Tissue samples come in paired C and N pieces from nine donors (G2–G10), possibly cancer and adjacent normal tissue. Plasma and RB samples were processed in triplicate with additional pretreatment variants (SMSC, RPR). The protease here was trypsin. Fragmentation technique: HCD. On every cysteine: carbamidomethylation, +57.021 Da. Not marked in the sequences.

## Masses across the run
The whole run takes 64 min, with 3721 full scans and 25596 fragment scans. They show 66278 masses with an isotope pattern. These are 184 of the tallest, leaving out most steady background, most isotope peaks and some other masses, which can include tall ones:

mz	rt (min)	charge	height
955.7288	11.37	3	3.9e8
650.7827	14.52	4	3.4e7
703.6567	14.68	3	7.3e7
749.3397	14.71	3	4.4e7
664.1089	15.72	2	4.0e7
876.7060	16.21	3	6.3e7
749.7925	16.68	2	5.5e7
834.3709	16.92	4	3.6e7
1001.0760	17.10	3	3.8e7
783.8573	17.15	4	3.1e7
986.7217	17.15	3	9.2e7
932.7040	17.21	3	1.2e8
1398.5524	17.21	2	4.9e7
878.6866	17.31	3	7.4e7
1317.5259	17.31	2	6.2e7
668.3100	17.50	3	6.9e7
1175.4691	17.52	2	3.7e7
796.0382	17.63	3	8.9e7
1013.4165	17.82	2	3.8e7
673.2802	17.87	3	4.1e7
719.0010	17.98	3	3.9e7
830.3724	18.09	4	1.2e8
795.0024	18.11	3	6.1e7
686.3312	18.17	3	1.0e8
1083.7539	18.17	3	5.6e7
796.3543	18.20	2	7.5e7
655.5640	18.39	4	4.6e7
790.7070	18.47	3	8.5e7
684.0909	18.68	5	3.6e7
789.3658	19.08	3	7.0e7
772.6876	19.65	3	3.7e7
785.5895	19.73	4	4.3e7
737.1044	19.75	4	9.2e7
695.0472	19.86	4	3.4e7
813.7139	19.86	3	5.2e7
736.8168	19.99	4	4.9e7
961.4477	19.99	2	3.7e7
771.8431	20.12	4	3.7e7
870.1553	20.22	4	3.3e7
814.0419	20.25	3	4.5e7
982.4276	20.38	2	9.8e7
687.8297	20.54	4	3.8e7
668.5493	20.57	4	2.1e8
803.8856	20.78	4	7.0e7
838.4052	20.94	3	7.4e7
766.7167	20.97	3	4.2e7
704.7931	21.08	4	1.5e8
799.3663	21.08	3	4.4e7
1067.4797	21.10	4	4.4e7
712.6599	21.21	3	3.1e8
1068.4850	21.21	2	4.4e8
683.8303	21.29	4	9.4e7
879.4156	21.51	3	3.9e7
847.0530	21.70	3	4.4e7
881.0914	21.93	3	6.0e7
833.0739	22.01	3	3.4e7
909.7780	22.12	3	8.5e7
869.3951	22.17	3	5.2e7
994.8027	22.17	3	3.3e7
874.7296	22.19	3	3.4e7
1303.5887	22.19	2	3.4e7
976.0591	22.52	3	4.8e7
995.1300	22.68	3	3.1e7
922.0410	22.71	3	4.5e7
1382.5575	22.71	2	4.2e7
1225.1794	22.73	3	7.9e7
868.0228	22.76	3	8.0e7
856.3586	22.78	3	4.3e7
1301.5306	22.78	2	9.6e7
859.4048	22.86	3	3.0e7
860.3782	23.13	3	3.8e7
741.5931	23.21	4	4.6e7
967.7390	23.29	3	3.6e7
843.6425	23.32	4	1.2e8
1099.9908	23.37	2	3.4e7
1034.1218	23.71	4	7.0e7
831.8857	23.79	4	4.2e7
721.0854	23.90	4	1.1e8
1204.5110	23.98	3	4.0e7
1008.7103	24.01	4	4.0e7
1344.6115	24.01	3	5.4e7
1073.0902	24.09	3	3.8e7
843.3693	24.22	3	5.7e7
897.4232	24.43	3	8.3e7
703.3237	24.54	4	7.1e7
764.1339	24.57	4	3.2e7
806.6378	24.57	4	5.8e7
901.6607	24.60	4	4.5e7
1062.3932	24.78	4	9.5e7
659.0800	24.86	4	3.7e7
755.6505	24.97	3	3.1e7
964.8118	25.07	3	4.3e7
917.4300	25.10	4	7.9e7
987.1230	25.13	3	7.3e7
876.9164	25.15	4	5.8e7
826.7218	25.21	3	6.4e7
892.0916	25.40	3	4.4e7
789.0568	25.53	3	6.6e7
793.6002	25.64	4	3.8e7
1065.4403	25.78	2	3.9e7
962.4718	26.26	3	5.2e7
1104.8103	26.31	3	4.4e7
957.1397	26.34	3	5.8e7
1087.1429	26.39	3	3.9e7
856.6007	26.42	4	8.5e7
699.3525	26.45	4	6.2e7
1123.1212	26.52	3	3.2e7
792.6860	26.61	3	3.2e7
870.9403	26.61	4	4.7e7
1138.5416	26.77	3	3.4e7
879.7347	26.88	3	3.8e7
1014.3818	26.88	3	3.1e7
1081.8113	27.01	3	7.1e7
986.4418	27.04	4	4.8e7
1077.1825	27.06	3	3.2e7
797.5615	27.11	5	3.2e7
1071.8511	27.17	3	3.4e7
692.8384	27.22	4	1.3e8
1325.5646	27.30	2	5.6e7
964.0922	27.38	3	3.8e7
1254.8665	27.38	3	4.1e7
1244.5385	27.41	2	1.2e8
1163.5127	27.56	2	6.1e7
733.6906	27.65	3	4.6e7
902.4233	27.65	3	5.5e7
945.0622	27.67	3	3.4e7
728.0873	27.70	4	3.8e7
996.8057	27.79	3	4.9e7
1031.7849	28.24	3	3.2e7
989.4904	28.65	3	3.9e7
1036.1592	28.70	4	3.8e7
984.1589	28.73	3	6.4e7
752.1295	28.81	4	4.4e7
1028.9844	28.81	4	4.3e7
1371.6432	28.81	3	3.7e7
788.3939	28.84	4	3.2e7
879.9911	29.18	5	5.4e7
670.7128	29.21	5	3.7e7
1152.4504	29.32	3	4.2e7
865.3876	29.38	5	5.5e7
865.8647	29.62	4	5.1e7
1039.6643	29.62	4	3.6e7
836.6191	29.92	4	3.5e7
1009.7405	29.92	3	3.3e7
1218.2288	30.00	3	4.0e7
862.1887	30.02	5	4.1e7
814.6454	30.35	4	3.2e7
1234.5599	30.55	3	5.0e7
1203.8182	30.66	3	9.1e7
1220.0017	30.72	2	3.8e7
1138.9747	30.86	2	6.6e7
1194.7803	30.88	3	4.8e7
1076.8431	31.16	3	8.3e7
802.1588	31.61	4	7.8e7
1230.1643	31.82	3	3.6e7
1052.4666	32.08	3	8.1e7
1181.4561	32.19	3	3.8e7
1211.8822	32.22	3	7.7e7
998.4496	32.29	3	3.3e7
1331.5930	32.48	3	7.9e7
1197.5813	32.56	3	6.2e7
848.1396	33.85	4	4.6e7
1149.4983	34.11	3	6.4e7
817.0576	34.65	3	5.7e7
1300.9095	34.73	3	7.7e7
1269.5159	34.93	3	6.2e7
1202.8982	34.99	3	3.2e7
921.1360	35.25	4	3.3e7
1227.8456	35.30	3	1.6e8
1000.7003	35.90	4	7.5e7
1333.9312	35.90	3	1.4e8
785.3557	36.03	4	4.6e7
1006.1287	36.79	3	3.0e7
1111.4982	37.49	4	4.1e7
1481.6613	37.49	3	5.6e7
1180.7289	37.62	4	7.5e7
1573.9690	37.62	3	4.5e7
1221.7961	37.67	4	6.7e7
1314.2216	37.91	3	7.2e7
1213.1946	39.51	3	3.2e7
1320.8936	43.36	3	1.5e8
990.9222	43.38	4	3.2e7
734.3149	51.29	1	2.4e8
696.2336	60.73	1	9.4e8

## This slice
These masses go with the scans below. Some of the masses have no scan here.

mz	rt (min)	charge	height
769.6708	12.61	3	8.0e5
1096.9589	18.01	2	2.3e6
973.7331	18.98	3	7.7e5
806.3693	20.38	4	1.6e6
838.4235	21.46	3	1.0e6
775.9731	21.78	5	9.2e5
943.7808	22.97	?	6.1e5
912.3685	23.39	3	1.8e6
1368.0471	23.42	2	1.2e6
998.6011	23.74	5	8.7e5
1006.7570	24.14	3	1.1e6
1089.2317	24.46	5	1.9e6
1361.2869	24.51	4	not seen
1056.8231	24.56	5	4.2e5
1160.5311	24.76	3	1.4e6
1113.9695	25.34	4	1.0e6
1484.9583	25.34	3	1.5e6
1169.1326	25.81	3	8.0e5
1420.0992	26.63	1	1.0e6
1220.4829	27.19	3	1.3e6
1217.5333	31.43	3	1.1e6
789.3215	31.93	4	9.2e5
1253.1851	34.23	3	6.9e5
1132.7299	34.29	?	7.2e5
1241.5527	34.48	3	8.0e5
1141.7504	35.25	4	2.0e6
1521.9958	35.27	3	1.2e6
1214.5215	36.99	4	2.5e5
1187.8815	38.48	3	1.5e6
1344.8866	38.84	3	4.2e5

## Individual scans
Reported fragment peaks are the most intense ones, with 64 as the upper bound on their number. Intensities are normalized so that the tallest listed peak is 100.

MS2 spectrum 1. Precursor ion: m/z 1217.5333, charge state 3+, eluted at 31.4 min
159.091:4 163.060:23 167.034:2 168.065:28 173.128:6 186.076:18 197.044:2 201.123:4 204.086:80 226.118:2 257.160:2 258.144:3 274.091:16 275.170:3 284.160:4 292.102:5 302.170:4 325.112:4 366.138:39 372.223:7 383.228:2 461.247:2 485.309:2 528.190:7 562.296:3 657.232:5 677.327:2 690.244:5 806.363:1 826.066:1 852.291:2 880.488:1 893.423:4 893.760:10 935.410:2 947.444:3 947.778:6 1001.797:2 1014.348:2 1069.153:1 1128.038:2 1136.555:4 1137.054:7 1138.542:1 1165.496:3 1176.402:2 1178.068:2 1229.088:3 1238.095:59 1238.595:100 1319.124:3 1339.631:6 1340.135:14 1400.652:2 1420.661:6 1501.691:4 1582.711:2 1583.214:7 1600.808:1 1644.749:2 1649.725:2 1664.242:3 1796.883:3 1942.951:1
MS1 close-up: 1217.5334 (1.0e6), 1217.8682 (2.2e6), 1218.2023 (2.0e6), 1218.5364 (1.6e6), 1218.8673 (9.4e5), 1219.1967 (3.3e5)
Leading candidate: SITVTLGAHNITEEEDTWQK carrying about 1378 Da of N-glycan of unsettled composition
Estimated confidence: probable, 90%
Ions assigned:
159.091 imm. W
168.065 oxonium HexNAc-2H2O
173.128 a2
186.076 oxonium HexNAc-H2O
201.123 b2
204.086 oxonium HexNAc
257.160 y2-H2O
258.144 y2-NH3
275.170 y2
284.160 b3-H2O
302.170 b3
366.138 oxonium HexHexNAc
383.228 b4-H2O
461.247 y3
528.190 oxonium Hex2HexNAc
562.296 y4
677.327 y5
806.363 y6
880.488 b9
893.423 Y2^3
893.760 Y2^3 isotope
935.410 y7
947.444 Y3^3
947.778 Y3^3 isotope
1136.555 Y0^2
1137.054 Y0^2 isotope
1165.496 y9
1238.095 Y1^2
1238.595 Y1^2 isotope
1339.631 Y2^2
1340.135 Y2^2 isotope
1420.661 Y3^2
1501.691 Y4^2
1582.711 y13-H2O

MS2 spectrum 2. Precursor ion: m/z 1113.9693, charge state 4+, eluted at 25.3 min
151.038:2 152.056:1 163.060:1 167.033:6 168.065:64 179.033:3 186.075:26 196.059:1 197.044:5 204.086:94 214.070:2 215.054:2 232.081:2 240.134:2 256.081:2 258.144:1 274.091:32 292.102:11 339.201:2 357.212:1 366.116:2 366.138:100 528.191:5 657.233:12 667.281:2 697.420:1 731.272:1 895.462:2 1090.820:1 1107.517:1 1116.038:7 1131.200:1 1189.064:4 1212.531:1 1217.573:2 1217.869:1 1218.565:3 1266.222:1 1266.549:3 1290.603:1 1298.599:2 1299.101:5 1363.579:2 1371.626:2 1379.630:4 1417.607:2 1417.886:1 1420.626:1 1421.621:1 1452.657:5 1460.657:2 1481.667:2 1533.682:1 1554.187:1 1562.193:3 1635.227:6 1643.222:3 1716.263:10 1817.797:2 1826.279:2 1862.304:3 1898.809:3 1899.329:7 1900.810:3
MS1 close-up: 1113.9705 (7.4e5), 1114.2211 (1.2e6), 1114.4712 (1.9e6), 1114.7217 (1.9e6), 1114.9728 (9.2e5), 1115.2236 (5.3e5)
Leading candidate: VASVININPN[+2424.8671]TTHSTGSCR
Estimated confidence: probable, 90%
Ions assigned:
168.065 oxonium HexNAc-2H2O
186.075 oxonium HexNAc-H2O
204.086 oxonium HexNAc
240.134 b3-H2O
258.144 b3
274.091 oxonium NeuAc-H2O
292.102 oxonium NeuAc
339.201 b4-H2O
357.212 b4
366.138 oxonium HexHexNAc
528.191 oxonium Hex2HexNAc
657.233 oxonium HexHexNAcNeuAc
667.281 y6
697.420 b7
1116.038 Y1^2
1189.064 Y1+Fuc^2
1217.573 Y2^2
1290.603 Y2+Fuc^2
1298.599 Y3^2
1299.101 Y3^2 isotope
1379.630 Y4^2
1460.657 Y5^2

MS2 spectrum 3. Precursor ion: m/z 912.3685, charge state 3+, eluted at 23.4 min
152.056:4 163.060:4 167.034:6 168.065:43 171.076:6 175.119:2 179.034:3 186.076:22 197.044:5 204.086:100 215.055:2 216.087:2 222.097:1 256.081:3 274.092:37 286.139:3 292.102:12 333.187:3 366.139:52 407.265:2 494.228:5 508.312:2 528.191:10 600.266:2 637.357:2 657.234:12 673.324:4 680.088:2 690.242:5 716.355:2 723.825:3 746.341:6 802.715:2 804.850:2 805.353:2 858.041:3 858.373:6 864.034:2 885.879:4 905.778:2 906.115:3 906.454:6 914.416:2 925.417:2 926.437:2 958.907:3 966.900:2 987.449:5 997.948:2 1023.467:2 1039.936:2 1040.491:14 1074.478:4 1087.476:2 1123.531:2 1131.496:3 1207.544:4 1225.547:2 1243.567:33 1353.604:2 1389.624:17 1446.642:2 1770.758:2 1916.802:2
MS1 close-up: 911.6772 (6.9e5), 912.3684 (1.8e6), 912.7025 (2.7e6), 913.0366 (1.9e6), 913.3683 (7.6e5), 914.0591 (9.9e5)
Leading candidate: N[+1694.6027]SSDETFLK
Estimated confidence: probable, 90%
Ions assigned:
168.065 oxonium HexNAc-2H2O
186.076 oxonium HexNAc-H2O
204.086 oxonium HexNAc
274.092 oxonium NeuAc-H2O
292.102 oxonium NeuAc
366.139 oxonium HexHexNAc
407.265 y3
508.312 y4
528.191 oxonium Hex2HexNAc
637.357 y5
657.234 oxonium HexHexNAcNeuAc
723.825 Y2^2
804.850 Y3^2
805.353 Y3^2 isotope
885.879 Y4^2
926.437 y8
966.900 Y5^2
1040.491 Y0
1243.567 Y1
1389.624 Y1+Fuc
1446.642 Y2
1770.758 Y4

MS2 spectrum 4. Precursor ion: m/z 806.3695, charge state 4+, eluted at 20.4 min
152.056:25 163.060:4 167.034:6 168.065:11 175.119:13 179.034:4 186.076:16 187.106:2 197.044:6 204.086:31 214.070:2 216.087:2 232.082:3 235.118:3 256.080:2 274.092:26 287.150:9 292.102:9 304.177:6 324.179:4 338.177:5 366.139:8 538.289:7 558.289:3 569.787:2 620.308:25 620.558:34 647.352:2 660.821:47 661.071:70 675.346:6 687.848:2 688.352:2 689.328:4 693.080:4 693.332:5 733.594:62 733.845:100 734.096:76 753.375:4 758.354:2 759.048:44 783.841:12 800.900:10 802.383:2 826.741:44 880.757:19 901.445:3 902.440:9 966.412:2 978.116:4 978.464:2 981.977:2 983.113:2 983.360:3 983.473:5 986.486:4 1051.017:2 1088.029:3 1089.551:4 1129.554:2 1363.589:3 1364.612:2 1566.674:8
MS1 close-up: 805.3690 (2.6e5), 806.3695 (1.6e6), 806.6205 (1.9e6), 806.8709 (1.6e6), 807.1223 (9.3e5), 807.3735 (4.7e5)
Leading candidate: no confident match

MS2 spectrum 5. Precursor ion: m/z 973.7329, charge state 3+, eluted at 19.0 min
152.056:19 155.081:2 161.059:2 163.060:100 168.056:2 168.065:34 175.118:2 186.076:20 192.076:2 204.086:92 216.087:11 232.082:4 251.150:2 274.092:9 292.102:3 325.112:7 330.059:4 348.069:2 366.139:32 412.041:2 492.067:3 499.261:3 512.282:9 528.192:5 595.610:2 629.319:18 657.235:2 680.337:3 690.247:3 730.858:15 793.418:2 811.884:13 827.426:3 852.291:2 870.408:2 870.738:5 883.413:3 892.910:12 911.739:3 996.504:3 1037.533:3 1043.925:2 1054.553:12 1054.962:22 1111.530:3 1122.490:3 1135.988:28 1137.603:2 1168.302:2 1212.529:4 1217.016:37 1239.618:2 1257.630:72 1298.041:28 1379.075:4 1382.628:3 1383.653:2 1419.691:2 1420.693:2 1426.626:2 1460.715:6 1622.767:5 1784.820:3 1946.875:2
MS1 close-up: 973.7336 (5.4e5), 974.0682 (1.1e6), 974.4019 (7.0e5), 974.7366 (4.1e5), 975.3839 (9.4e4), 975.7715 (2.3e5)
Leading candidate: IVNESHLDK plus an N-glycan near 1865 Da; its composition is open
Estimated confidence: probable, 90%
Ions assigned:
168.065 oxonium HexNAc-2H2O
186.076 oxonium HexNAc-H2O
204.086 oxonium HexNAc
251.150 internal HL
366.139 oxonium HexHexNAc
512.282 y4
528.192 oxonium Hex2HexNAc
595.610 Y4^3
629.319 Y1^2
680.337 b6
730.858 Y2^2
793.418 b7
811.884 Y3^2
892.910 Y4^2
1054.553 Y0
1257.630 Y1
1460.715 Y2
1622.767 Y3
1784.820 Y4
1946.875 Y5

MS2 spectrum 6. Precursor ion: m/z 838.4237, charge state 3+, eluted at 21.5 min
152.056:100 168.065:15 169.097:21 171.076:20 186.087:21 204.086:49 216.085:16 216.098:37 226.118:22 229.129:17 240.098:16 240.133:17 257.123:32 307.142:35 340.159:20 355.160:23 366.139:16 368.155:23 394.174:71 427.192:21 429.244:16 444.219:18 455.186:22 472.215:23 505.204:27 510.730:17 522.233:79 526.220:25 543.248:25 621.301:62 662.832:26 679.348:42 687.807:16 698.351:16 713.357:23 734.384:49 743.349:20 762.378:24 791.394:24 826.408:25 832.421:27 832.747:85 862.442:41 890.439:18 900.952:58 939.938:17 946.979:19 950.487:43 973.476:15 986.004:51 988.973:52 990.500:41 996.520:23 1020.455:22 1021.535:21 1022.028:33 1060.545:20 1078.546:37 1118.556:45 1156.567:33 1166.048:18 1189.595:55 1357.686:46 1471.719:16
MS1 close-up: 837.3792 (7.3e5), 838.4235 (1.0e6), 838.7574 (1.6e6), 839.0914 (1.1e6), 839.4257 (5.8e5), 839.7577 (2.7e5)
Leading candidate: AASQNAAVSNKNPAAQQQLVQSCK
Estimated confidence: secure, 99%
Ions assigned:
169.097 internal PA
186.087 internal NA
216.098 internal SQ
229.129 internal QQ-CO
240.133 internal PAA
257.123 internal QQ
307.142 y2
340.159 b4-H2O
394.174 y3
429.244 internal VSNK
444.219 a5
455.186 b5-NH3
472.215 b5
505.204 y4-NH3
522.233 y4
526.220 b6-NH3
543.248 b6
621.301 y5
662.832 b14^2
679.348 y12^2
698.351 b15^2
713.357 b8
734.384 y6
762.378 b16^2
826.408 b17^2
832.421 precursor-H2O^3
832.747 precursor-NH3^3
862.442 y7
890.439 b18^2
900.952 y16^2
946.979 b19^2
950.487 y17^2
973.476 y8-NH3
986.004 y18^2
990.500 y8
996.520 b20^2
1060.545 b21^2
1078.546 y20^2
1118.556 y9
1156.567 b12
1189.595 y10
1357.686 y12
1471.719 y13

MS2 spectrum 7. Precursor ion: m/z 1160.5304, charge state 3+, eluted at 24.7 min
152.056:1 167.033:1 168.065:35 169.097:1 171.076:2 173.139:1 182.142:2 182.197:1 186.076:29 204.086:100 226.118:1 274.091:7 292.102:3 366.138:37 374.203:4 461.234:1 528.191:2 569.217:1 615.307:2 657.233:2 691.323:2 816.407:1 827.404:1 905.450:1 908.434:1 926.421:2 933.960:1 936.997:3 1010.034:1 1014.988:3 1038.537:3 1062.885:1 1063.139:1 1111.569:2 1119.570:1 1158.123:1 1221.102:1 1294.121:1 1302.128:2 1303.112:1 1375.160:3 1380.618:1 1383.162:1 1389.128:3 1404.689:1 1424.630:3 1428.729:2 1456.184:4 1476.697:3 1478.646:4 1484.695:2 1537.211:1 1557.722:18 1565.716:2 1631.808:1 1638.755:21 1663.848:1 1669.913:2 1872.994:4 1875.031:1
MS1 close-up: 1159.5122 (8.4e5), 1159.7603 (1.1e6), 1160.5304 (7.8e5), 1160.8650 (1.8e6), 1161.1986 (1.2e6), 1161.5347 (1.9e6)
Leading candidate: KIPAINQTITEANEK with an N-glycan of about 1810 Da, composition not settled
Estimated confidence: probable, 90%
Ions assigned:
168.065 oxonium HexNAc-2H2O
169.097 internal PA
186.076 oxonium HexNAc-H2O
204.086 oxonium HexNAc
366.138 oxonium HexHexNAc
461.234 y4
528.191 oxonium Hex2HexNAc
691.323 y6
905.450 y8
936.997 Y1^2
1010.034 Y1+Fuc^2
1038.537 Y2^2
1111.569 Y2+Fuc^2
1119.570 Y3^2
1428.729 y13
1669.913 Y0
1872.994 Y1

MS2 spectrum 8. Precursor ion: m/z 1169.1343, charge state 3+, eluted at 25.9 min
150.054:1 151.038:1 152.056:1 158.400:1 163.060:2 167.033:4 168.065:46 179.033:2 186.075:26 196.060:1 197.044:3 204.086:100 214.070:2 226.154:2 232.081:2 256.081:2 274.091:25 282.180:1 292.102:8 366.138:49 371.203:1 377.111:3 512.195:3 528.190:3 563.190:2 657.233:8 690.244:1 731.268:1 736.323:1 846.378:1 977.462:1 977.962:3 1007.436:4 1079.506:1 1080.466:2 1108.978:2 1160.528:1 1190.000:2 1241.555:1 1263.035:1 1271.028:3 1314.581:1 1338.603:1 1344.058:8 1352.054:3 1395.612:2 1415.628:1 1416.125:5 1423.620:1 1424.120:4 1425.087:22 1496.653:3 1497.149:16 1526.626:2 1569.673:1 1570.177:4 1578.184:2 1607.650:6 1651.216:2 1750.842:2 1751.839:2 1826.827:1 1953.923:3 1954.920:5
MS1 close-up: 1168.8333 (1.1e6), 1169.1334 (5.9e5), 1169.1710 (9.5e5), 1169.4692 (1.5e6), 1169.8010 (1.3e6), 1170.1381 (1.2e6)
Leading candidate: unknown

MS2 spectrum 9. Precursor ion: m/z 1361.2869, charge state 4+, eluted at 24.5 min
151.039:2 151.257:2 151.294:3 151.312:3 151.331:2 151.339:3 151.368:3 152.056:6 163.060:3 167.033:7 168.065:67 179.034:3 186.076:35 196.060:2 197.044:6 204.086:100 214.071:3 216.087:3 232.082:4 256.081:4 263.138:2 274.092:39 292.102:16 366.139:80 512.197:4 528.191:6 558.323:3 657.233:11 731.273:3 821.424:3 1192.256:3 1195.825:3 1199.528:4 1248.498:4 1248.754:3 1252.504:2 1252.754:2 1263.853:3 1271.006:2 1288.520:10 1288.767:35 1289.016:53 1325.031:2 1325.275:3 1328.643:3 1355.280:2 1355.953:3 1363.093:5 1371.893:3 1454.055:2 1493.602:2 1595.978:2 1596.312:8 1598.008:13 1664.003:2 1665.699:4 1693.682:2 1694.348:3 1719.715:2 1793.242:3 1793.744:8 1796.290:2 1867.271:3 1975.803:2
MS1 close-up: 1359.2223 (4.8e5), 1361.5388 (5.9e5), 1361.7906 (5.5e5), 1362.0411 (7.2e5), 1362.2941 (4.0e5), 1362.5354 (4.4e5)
Leading candidate: none found

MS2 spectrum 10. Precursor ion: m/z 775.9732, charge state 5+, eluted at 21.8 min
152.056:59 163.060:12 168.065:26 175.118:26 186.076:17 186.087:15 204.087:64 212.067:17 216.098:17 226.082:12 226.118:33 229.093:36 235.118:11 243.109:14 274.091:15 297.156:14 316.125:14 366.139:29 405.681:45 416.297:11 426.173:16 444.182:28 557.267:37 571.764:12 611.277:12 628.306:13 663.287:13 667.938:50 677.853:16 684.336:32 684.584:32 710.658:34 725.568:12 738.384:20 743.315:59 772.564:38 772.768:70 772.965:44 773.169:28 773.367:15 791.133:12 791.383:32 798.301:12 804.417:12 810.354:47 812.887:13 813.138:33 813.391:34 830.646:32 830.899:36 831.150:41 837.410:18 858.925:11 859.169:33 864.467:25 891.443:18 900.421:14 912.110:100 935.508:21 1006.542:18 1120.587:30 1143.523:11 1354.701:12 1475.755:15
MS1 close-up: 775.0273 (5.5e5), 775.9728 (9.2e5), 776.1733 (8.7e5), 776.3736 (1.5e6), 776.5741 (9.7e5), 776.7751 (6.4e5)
Leading candidate: NNSQIASGQNQPQAAAGSHQLSM[+15.9949]GQPHNAAGPSPHTLR
Estimated confidence: probable, 90%
Ions assigned:
175.118 y1
212.067 b2-NH3
216.098 internal ASG
226.118 internal AGP
229.093 b2
297.156 internal PQA
316.125 b3
426.173 b4-H2O
444.182 b4
557.267 b5
611.277 b6-NH3
628.306 b6
677.853 y13^2
772.564 precursor-NH3^5
772.768 precursor-NH3^5 isotope
772.965 precursor-NH3^5 2nd isotope
773.169 precursor-NH3^5 3rd isotope
813.391 y24^3
864.467 y8
900.421 b9
912.110 y27^3
935.508 y9
1006.542 y10
1120.587 y11
1354.701 y13

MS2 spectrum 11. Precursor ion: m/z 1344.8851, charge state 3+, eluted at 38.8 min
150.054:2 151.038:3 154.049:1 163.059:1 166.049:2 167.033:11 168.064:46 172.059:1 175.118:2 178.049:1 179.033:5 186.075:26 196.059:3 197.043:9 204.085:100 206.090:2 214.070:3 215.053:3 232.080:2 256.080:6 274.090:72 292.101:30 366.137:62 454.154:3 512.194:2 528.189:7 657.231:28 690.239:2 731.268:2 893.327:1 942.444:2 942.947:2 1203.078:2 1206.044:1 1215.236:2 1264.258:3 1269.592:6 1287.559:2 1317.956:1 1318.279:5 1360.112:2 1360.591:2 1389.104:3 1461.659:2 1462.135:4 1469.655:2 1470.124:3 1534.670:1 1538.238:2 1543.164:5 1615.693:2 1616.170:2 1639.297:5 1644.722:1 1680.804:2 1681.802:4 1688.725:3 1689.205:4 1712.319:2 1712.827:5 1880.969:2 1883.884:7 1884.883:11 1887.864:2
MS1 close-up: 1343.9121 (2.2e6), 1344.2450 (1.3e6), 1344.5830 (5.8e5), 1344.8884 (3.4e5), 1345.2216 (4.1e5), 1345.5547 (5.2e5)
Leading candidate: no confident match

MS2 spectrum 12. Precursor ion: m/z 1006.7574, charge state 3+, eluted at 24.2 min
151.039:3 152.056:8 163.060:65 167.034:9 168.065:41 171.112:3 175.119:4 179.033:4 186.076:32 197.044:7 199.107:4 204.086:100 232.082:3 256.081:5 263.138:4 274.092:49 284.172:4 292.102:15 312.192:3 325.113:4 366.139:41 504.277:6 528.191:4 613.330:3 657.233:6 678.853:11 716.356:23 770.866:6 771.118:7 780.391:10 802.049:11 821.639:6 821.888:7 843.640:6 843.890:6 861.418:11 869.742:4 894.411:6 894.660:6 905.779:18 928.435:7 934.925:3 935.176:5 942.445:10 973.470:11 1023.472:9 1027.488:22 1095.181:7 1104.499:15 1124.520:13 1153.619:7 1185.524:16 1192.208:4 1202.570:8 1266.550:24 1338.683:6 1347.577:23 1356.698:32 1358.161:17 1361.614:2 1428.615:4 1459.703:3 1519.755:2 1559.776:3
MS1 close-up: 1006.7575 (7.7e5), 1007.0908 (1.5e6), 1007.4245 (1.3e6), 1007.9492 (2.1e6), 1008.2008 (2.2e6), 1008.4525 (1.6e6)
Leading candidate: EAINITLDHK carrying about 1865 Da of N-glycan of unsettled composition
Estimated confidence: probable, 90%
Ions assigned:
168.065 oxonium HexNAc-2H2O
186.076 oxonium HexNAc-H2O
204.086 oxonium HexNAc
284.172 y2
366.139 oxonium HexHexNAc
504.277 y9-NH3^2
528.191 oxonium Hex2HexNAc
613.330 y5
678.853 Y1^2
780.391 Y2^2
861.418 Y3^2
942.445 Y4^2
1023.472 Y5^2
1153.619 Y0
1356.698 Y1
1559.776 Y2

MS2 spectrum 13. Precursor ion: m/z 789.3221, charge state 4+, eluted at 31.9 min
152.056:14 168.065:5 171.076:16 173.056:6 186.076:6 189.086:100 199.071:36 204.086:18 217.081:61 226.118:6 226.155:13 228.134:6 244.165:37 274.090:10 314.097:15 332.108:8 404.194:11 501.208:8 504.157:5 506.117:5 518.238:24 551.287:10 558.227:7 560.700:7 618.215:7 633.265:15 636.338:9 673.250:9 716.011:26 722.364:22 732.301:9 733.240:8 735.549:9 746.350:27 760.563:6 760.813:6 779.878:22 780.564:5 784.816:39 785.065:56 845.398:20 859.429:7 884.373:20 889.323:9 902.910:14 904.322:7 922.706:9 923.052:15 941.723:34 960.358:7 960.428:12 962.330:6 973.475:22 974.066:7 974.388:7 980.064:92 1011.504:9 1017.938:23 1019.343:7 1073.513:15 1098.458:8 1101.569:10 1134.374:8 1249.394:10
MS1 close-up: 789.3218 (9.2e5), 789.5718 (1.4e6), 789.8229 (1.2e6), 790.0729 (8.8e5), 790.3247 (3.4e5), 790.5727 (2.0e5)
Leading candidate: DTDGDGRGDACDDDMDGDGIKNILDNCPK
Estimated confidence: secure, 99%
Ions assigned:
173.056 internal DG
189.086 a2
199.071 b2-H2O
217.081 b2
226.155 y2-H2O
228.134 internal NI
244.165 y2
314.097 b3-H2O
332.108 b3
404.194 y3
501.208 y4-NH3
504.157 b5
506.117 internal CDDD
518.238 y4
551.287 y9^2
560.700 b11^2
618.215 b12^2
633.265 y5
636.338 y11^2
722.364 y13^2
732.301 y19^3
733.240 b14^2
746.350 y6
760.563 y28^4
760.813 y28^4 isotope
779.878 y14^2
784.816 precursor-H2O^4
785.065 precursor-NH3^4
845.398 y15^2
859.429 y7
884.373 y24^3
889.323 b9
902.910 y16^2
941.723 y26^3
960.358 b10
960.428 y17^2
973.475 y8
980.064 y27^3
1017.938 y18^2
1101.569 y9

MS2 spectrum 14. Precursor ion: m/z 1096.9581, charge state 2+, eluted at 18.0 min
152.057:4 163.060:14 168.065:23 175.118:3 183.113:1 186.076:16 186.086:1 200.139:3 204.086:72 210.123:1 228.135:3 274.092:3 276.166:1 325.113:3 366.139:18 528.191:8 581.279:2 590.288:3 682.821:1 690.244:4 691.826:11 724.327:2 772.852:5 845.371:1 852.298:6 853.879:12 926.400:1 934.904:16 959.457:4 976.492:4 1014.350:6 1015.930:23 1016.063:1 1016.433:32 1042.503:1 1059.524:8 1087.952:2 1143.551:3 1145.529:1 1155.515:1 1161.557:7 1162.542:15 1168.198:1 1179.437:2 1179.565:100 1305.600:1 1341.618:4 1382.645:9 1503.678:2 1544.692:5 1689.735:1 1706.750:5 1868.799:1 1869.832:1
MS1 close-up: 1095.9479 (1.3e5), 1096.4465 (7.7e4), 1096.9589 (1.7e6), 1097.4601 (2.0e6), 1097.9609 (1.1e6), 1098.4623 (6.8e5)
Leading candidate: QVVEN[+1200.4280]M[+15.9949]TR
Estimated confidence: probable, 90%
Ions assigned:
168.065 oxonium HexNAc-2H2O
175.118 y1
186.076 oxonium HexNAc-H2O
200.139 a2
204.086 oxonium HexNAc
210.123 b2-H2O
228.135 b2
276.166 y2
366.139 oxonium HexHexNAc
528.191 oxonium Hex2HexNAc
772.852 Y2+Fuc^2
1341.618 Y1+Fuc
1544.692 Y2+Fuc

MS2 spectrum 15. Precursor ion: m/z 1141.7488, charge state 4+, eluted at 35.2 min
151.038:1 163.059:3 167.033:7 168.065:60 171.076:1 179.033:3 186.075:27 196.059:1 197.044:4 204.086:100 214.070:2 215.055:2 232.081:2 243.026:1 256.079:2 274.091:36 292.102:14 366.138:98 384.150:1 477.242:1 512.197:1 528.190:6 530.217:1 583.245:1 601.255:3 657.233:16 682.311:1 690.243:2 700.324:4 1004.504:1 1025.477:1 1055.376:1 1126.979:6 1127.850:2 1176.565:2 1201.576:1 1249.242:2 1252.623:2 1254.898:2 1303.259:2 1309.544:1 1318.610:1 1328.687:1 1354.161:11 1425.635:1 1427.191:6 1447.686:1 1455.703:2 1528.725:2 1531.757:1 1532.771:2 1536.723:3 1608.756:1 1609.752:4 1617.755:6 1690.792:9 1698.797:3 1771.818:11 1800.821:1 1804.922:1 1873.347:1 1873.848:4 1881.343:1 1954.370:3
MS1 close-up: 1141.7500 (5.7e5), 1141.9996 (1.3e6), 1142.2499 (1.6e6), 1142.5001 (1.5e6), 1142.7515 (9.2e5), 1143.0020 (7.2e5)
Leading candidate: DGTQQAVPLEHPSSPWGLN[+2059.7349]LTEK
Estimated confidence: probable, 90%
Ions assigned:
168.065 oxonium HexNAc-2H2O
186.075 oxonium HexNAc-H2O
204.086 oxonium HexNAc
274.091 oxonium NeuAc-H2O
292.102 oxonium NeuAc
366.138 oxonium HexHexNAc
384.150 b4-H2O
477.242 internal PLEH
512.197 oxonium HexHexNAcFuc
528.190 oxonium Hex2HexNAc
530.217 b5
583.245 b6-H2O
601.255 b6
657.233 oxonium HexHexNAcNeuAc
682.311 b7-H2O
700.324 b7
1176.565 b11
1252.623 Y0^2
1328.687 y12
1354.161 Y1^2
1427.191 Y1+Fuc^2
1447.686 b14
1455.703 Y2^2
1528.725 Y2+Fuc^2
1536.723 Y3^2
1617.755 Y4^2
1698.797 Y5^2
1804.922 y16

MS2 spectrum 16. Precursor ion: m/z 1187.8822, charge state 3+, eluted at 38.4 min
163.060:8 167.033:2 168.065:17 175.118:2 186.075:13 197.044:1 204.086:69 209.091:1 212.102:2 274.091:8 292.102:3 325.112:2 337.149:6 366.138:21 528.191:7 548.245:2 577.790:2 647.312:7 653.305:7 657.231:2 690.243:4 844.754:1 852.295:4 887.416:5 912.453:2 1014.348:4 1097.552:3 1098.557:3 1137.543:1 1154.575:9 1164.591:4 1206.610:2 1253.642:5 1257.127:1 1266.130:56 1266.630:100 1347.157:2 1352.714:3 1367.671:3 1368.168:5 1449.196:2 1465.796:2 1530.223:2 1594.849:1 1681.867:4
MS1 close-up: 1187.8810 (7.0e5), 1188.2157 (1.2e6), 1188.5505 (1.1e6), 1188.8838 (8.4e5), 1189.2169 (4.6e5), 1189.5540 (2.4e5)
Leading candidate: no confident match

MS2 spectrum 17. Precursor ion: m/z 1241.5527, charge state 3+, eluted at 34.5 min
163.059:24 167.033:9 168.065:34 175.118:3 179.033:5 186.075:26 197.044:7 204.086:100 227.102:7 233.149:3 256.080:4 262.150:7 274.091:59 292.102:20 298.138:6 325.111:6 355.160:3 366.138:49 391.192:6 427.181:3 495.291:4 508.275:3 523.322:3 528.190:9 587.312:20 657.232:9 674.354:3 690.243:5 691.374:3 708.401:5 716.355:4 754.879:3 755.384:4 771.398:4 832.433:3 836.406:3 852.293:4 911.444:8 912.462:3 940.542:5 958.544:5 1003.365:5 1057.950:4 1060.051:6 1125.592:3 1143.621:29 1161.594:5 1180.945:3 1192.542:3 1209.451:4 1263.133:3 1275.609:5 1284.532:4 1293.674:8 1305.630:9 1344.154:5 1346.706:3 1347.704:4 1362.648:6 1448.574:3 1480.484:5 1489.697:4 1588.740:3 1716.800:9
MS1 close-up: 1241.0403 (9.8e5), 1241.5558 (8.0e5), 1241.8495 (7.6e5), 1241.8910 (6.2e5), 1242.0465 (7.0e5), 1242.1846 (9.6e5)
Leading candidate: no confident match

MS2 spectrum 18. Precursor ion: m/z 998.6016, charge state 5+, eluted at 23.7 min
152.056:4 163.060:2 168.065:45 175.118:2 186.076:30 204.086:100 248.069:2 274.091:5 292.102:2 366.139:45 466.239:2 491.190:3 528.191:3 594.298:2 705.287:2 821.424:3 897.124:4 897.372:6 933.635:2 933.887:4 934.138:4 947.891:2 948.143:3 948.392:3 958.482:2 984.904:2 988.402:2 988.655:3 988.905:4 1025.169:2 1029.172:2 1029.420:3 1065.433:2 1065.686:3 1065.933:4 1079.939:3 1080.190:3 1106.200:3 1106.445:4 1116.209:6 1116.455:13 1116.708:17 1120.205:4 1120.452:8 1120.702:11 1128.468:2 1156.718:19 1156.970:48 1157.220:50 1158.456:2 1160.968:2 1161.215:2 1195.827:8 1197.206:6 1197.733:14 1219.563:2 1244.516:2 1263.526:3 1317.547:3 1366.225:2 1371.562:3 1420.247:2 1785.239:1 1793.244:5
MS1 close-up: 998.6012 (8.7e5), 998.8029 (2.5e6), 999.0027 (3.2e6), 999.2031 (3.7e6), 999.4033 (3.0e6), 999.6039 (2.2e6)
Leading candidate: SCKDVDECALGTHNCSEAETCHNIQGSFR plus an N-glycan near 1607 Da; its composition is open
Estimated confidence: probable, 90%
Ions assigned:
168.065 oxonium HexNAc-2H2O
175.118 y1
186.076 oxonium HexNAc-H2O
204.086 oxonium HexNAc
248.069 b2
366.139 oxonium HexHexNAc
466.239 y4
491.190 b4
528.191 oxonium Hex2HexNAc
594.298 y5
705.287 b6
821.424 y7
897.124 Y1^4
897.372 Y1^4 isotope
933.635 Y1+Fuc^4
933.887 Y1+Fuc^4 isotope
934.138 Y1+Fuc^4 2nd isotope
947.891 Y2^4
948.143 Y2^4 isotope
948.392 Y2^4 2nd isotope
958.482 y8
988.402 Y3^4
988.655 Y3^4 isotope
988.905 Y3^4 2nd isotope
1065.933 y18-NH3^2
1195.827 Y1^3
1219.563 y10
1244.516 Y1+Fuc^3
1263.526 Y2^3
1317.547 Y3^3
1371.562 Y4^3
1793.244 Y1^2

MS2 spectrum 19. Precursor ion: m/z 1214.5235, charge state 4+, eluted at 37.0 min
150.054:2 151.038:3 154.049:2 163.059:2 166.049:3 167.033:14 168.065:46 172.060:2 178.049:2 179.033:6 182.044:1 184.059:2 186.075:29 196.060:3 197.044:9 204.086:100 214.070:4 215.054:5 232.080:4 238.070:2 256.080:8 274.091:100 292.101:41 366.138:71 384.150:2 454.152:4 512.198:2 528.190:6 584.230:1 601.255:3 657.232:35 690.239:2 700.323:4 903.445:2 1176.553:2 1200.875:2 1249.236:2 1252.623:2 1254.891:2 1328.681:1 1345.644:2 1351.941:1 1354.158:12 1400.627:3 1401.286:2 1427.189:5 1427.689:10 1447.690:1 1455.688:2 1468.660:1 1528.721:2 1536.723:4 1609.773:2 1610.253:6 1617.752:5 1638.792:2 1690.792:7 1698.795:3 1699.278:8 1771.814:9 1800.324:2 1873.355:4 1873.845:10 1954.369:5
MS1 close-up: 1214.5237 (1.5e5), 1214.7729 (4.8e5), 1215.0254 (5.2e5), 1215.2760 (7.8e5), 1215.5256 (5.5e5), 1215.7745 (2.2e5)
Leading candidate: unassigned

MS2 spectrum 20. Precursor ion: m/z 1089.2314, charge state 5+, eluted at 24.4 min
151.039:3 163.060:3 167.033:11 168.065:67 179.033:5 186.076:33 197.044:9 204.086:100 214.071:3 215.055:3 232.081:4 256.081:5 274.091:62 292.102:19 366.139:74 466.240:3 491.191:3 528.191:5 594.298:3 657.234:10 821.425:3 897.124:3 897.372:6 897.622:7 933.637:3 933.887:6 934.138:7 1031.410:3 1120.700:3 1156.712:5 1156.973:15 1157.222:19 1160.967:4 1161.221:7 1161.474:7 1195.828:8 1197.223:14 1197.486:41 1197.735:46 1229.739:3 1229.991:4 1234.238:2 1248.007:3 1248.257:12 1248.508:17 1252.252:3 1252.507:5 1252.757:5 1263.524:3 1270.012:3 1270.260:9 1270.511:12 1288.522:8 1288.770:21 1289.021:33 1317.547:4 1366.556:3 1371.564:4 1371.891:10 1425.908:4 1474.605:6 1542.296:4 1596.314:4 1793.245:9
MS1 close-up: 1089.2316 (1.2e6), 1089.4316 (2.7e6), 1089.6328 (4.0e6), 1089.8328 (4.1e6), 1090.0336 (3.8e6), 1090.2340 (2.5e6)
Leading candidate: no peptide assigned

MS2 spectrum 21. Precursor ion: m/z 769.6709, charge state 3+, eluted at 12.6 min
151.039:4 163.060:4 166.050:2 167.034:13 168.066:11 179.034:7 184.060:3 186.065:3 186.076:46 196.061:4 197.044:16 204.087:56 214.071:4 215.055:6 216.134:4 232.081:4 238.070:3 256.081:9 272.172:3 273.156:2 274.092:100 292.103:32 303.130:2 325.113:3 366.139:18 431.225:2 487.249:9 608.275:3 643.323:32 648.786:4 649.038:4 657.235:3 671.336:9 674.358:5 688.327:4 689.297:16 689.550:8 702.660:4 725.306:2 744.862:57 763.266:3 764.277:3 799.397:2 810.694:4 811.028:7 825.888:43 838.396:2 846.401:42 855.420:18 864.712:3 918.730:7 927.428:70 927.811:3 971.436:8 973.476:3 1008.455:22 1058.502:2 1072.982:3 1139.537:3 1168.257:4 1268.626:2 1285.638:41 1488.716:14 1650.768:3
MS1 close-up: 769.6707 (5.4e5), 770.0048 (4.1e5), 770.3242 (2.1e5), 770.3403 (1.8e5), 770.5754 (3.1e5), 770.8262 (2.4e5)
Leading candidate: ASGSKPSPSPENK plus O-linked sugar of composition HexNAc2Hex2NeuAc1 (+1021.360 Da), site not determined
Estimated confidence: probable, 90%
Ions assigned:
168.066 oxonium HexNAc-2H2O
186.076 oxonium HexNAc-H2O
204.087 oxonium HexNAc
216.134 internal SK
273.156 internal GSK
274.092 oxonium NeuAc-H2O
292.103 oxonium NeuAc
303.130 b4
366.139 oxonium HexHexNAc
431.225 b5
487.249 y4
643.323 Y0^2
657.235 oxonium HexHexNAcNeuAc
671.336 y6
744.862 Y1^2
799.397 b9
838.396 y8-NH3
855.420 y8
1008.455 b11-NH3
1139.537 b12
1285.638 Y0
1488.716 Y1

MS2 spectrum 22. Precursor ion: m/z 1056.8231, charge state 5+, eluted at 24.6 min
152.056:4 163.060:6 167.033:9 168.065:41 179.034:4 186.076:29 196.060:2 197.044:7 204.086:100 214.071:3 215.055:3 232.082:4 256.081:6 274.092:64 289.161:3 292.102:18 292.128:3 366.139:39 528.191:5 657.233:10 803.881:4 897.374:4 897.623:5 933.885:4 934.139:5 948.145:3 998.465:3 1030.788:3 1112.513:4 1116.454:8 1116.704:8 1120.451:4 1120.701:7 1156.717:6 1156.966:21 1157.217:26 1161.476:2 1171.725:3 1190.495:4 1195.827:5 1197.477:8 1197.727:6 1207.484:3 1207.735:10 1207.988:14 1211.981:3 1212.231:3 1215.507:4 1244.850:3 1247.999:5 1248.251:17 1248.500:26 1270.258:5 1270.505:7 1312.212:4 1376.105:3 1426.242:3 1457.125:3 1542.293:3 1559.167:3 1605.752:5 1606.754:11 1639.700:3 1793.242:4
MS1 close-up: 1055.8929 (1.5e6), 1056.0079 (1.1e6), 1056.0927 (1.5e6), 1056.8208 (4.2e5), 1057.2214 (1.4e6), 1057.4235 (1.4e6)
Leading candidate: not identified

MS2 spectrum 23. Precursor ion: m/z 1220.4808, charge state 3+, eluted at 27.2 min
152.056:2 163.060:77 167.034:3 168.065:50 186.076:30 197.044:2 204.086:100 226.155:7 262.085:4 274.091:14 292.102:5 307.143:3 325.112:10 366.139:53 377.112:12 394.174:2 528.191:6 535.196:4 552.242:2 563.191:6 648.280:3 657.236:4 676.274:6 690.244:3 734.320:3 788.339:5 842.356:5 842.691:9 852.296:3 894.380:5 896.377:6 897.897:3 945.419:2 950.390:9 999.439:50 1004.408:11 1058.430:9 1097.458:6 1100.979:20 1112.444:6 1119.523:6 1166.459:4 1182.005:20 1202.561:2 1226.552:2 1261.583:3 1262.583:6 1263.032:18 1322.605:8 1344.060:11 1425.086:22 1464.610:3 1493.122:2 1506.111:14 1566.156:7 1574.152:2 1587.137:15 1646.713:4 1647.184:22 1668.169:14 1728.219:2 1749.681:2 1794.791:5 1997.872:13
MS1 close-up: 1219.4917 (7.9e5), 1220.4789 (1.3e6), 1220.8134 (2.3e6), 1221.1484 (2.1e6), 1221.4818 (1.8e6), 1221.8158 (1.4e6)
Leading candidate: TCDWLPKPNMSASCK, glycosylated (about 1865 Da of glycan, composition uncertain)
Estimated confidence: probable, 90%
Ions assigned:
168.065 oxonium HexNAc-2H2O
186.076 oxonium HexNAc-H2O
204.086 oxonium HexNAc
226.155 internal PK
262.085 b2
307.143 y2
366.139 oxonium HexHexNAc
377.112 b3
394.174 y3
528.191 oxonium Hex2HexNAc
535.196 a4
552.242 y5
563.191 b4
648.280 a5
676.274 b5
734.320 Y2^3
788.339 Y3^3
842.356 Y4^3
842.691 Y4^3 isotope
894.380 y8
896.377 Y5^3
897.897 Y0^2
999.439 Y1^2
1100.979 Y2^2
1119.523 y10
1182.005 Y3^2
1263.032 Y4^2
1344.060 Y5^2
1794.791 Y0
1997.872 Y1

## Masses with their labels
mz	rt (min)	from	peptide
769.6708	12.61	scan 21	ASGSKPSPSPENK with O-linked sugar of composition HexNAc2Hex2NeuAc1 (+1021.360 Da) (unlocalised)
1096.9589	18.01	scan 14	QVVEN[+1200.4280]M[+15.9949]TR
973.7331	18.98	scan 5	IVNESHLDK carrying about 1865 Da of N-glycan of unsettled composition
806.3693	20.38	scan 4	not assigned
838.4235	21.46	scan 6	AASQNAAVSNKNPAAQQQLVQSCK
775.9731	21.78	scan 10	NNSQIASGQNQPQAAAGSHQLSM[+15.9949]GQPHNAAGPSPHTLR
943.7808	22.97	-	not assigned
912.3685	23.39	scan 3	N[+1694.6027]SSDETFLK
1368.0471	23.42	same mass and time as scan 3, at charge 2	N[+1694.6027]SSDETFLK
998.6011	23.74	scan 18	SCKDVDECALGTHNCSEAETCHNIQGSFR, glycosylated (about 1607 Da of glycan, composition uncertain)
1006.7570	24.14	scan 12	EAINITLDHK, glycosylated (about 1865 Da of glycan, composition uncertain)
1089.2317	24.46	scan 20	not assigned
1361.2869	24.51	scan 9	not assigned
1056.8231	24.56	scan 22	not assigned
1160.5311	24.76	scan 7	KIPAINQTITEANEK with an N-glycan of about 1810 Da, composition not settled
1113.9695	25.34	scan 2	VASVININPN[+2424.8671]TTHSTGSCR
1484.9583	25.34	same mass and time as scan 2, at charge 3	VASVININPN[+2424.8671]TTHSTGSCR
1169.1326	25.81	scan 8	not assigned
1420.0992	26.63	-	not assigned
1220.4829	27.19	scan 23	TCDWLPKPNMSASCK, glycosylated (about 1865 Da of glycan, composition uncertain)
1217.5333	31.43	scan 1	SITVTLGAHNITEEEDTWQK plus an N-glycan near 1378 Da; its composition is open
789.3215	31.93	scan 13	DTDGDGRGDACDDDMDGDGIKNILDNCPK
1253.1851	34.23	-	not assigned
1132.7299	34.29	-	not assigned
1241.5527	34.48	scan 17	not assigned
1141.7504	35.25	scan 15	DGTQQAVPLEHPSSPWGLN[+2059.7349]LTEK
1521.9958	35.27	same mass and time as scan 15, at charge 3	DGTQQAVPLEHPSSPWGLN[+2059.7349]LTEK
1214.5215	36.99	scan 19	not assigned
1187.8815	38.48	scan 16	not assigned
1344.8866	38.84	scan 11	not assigned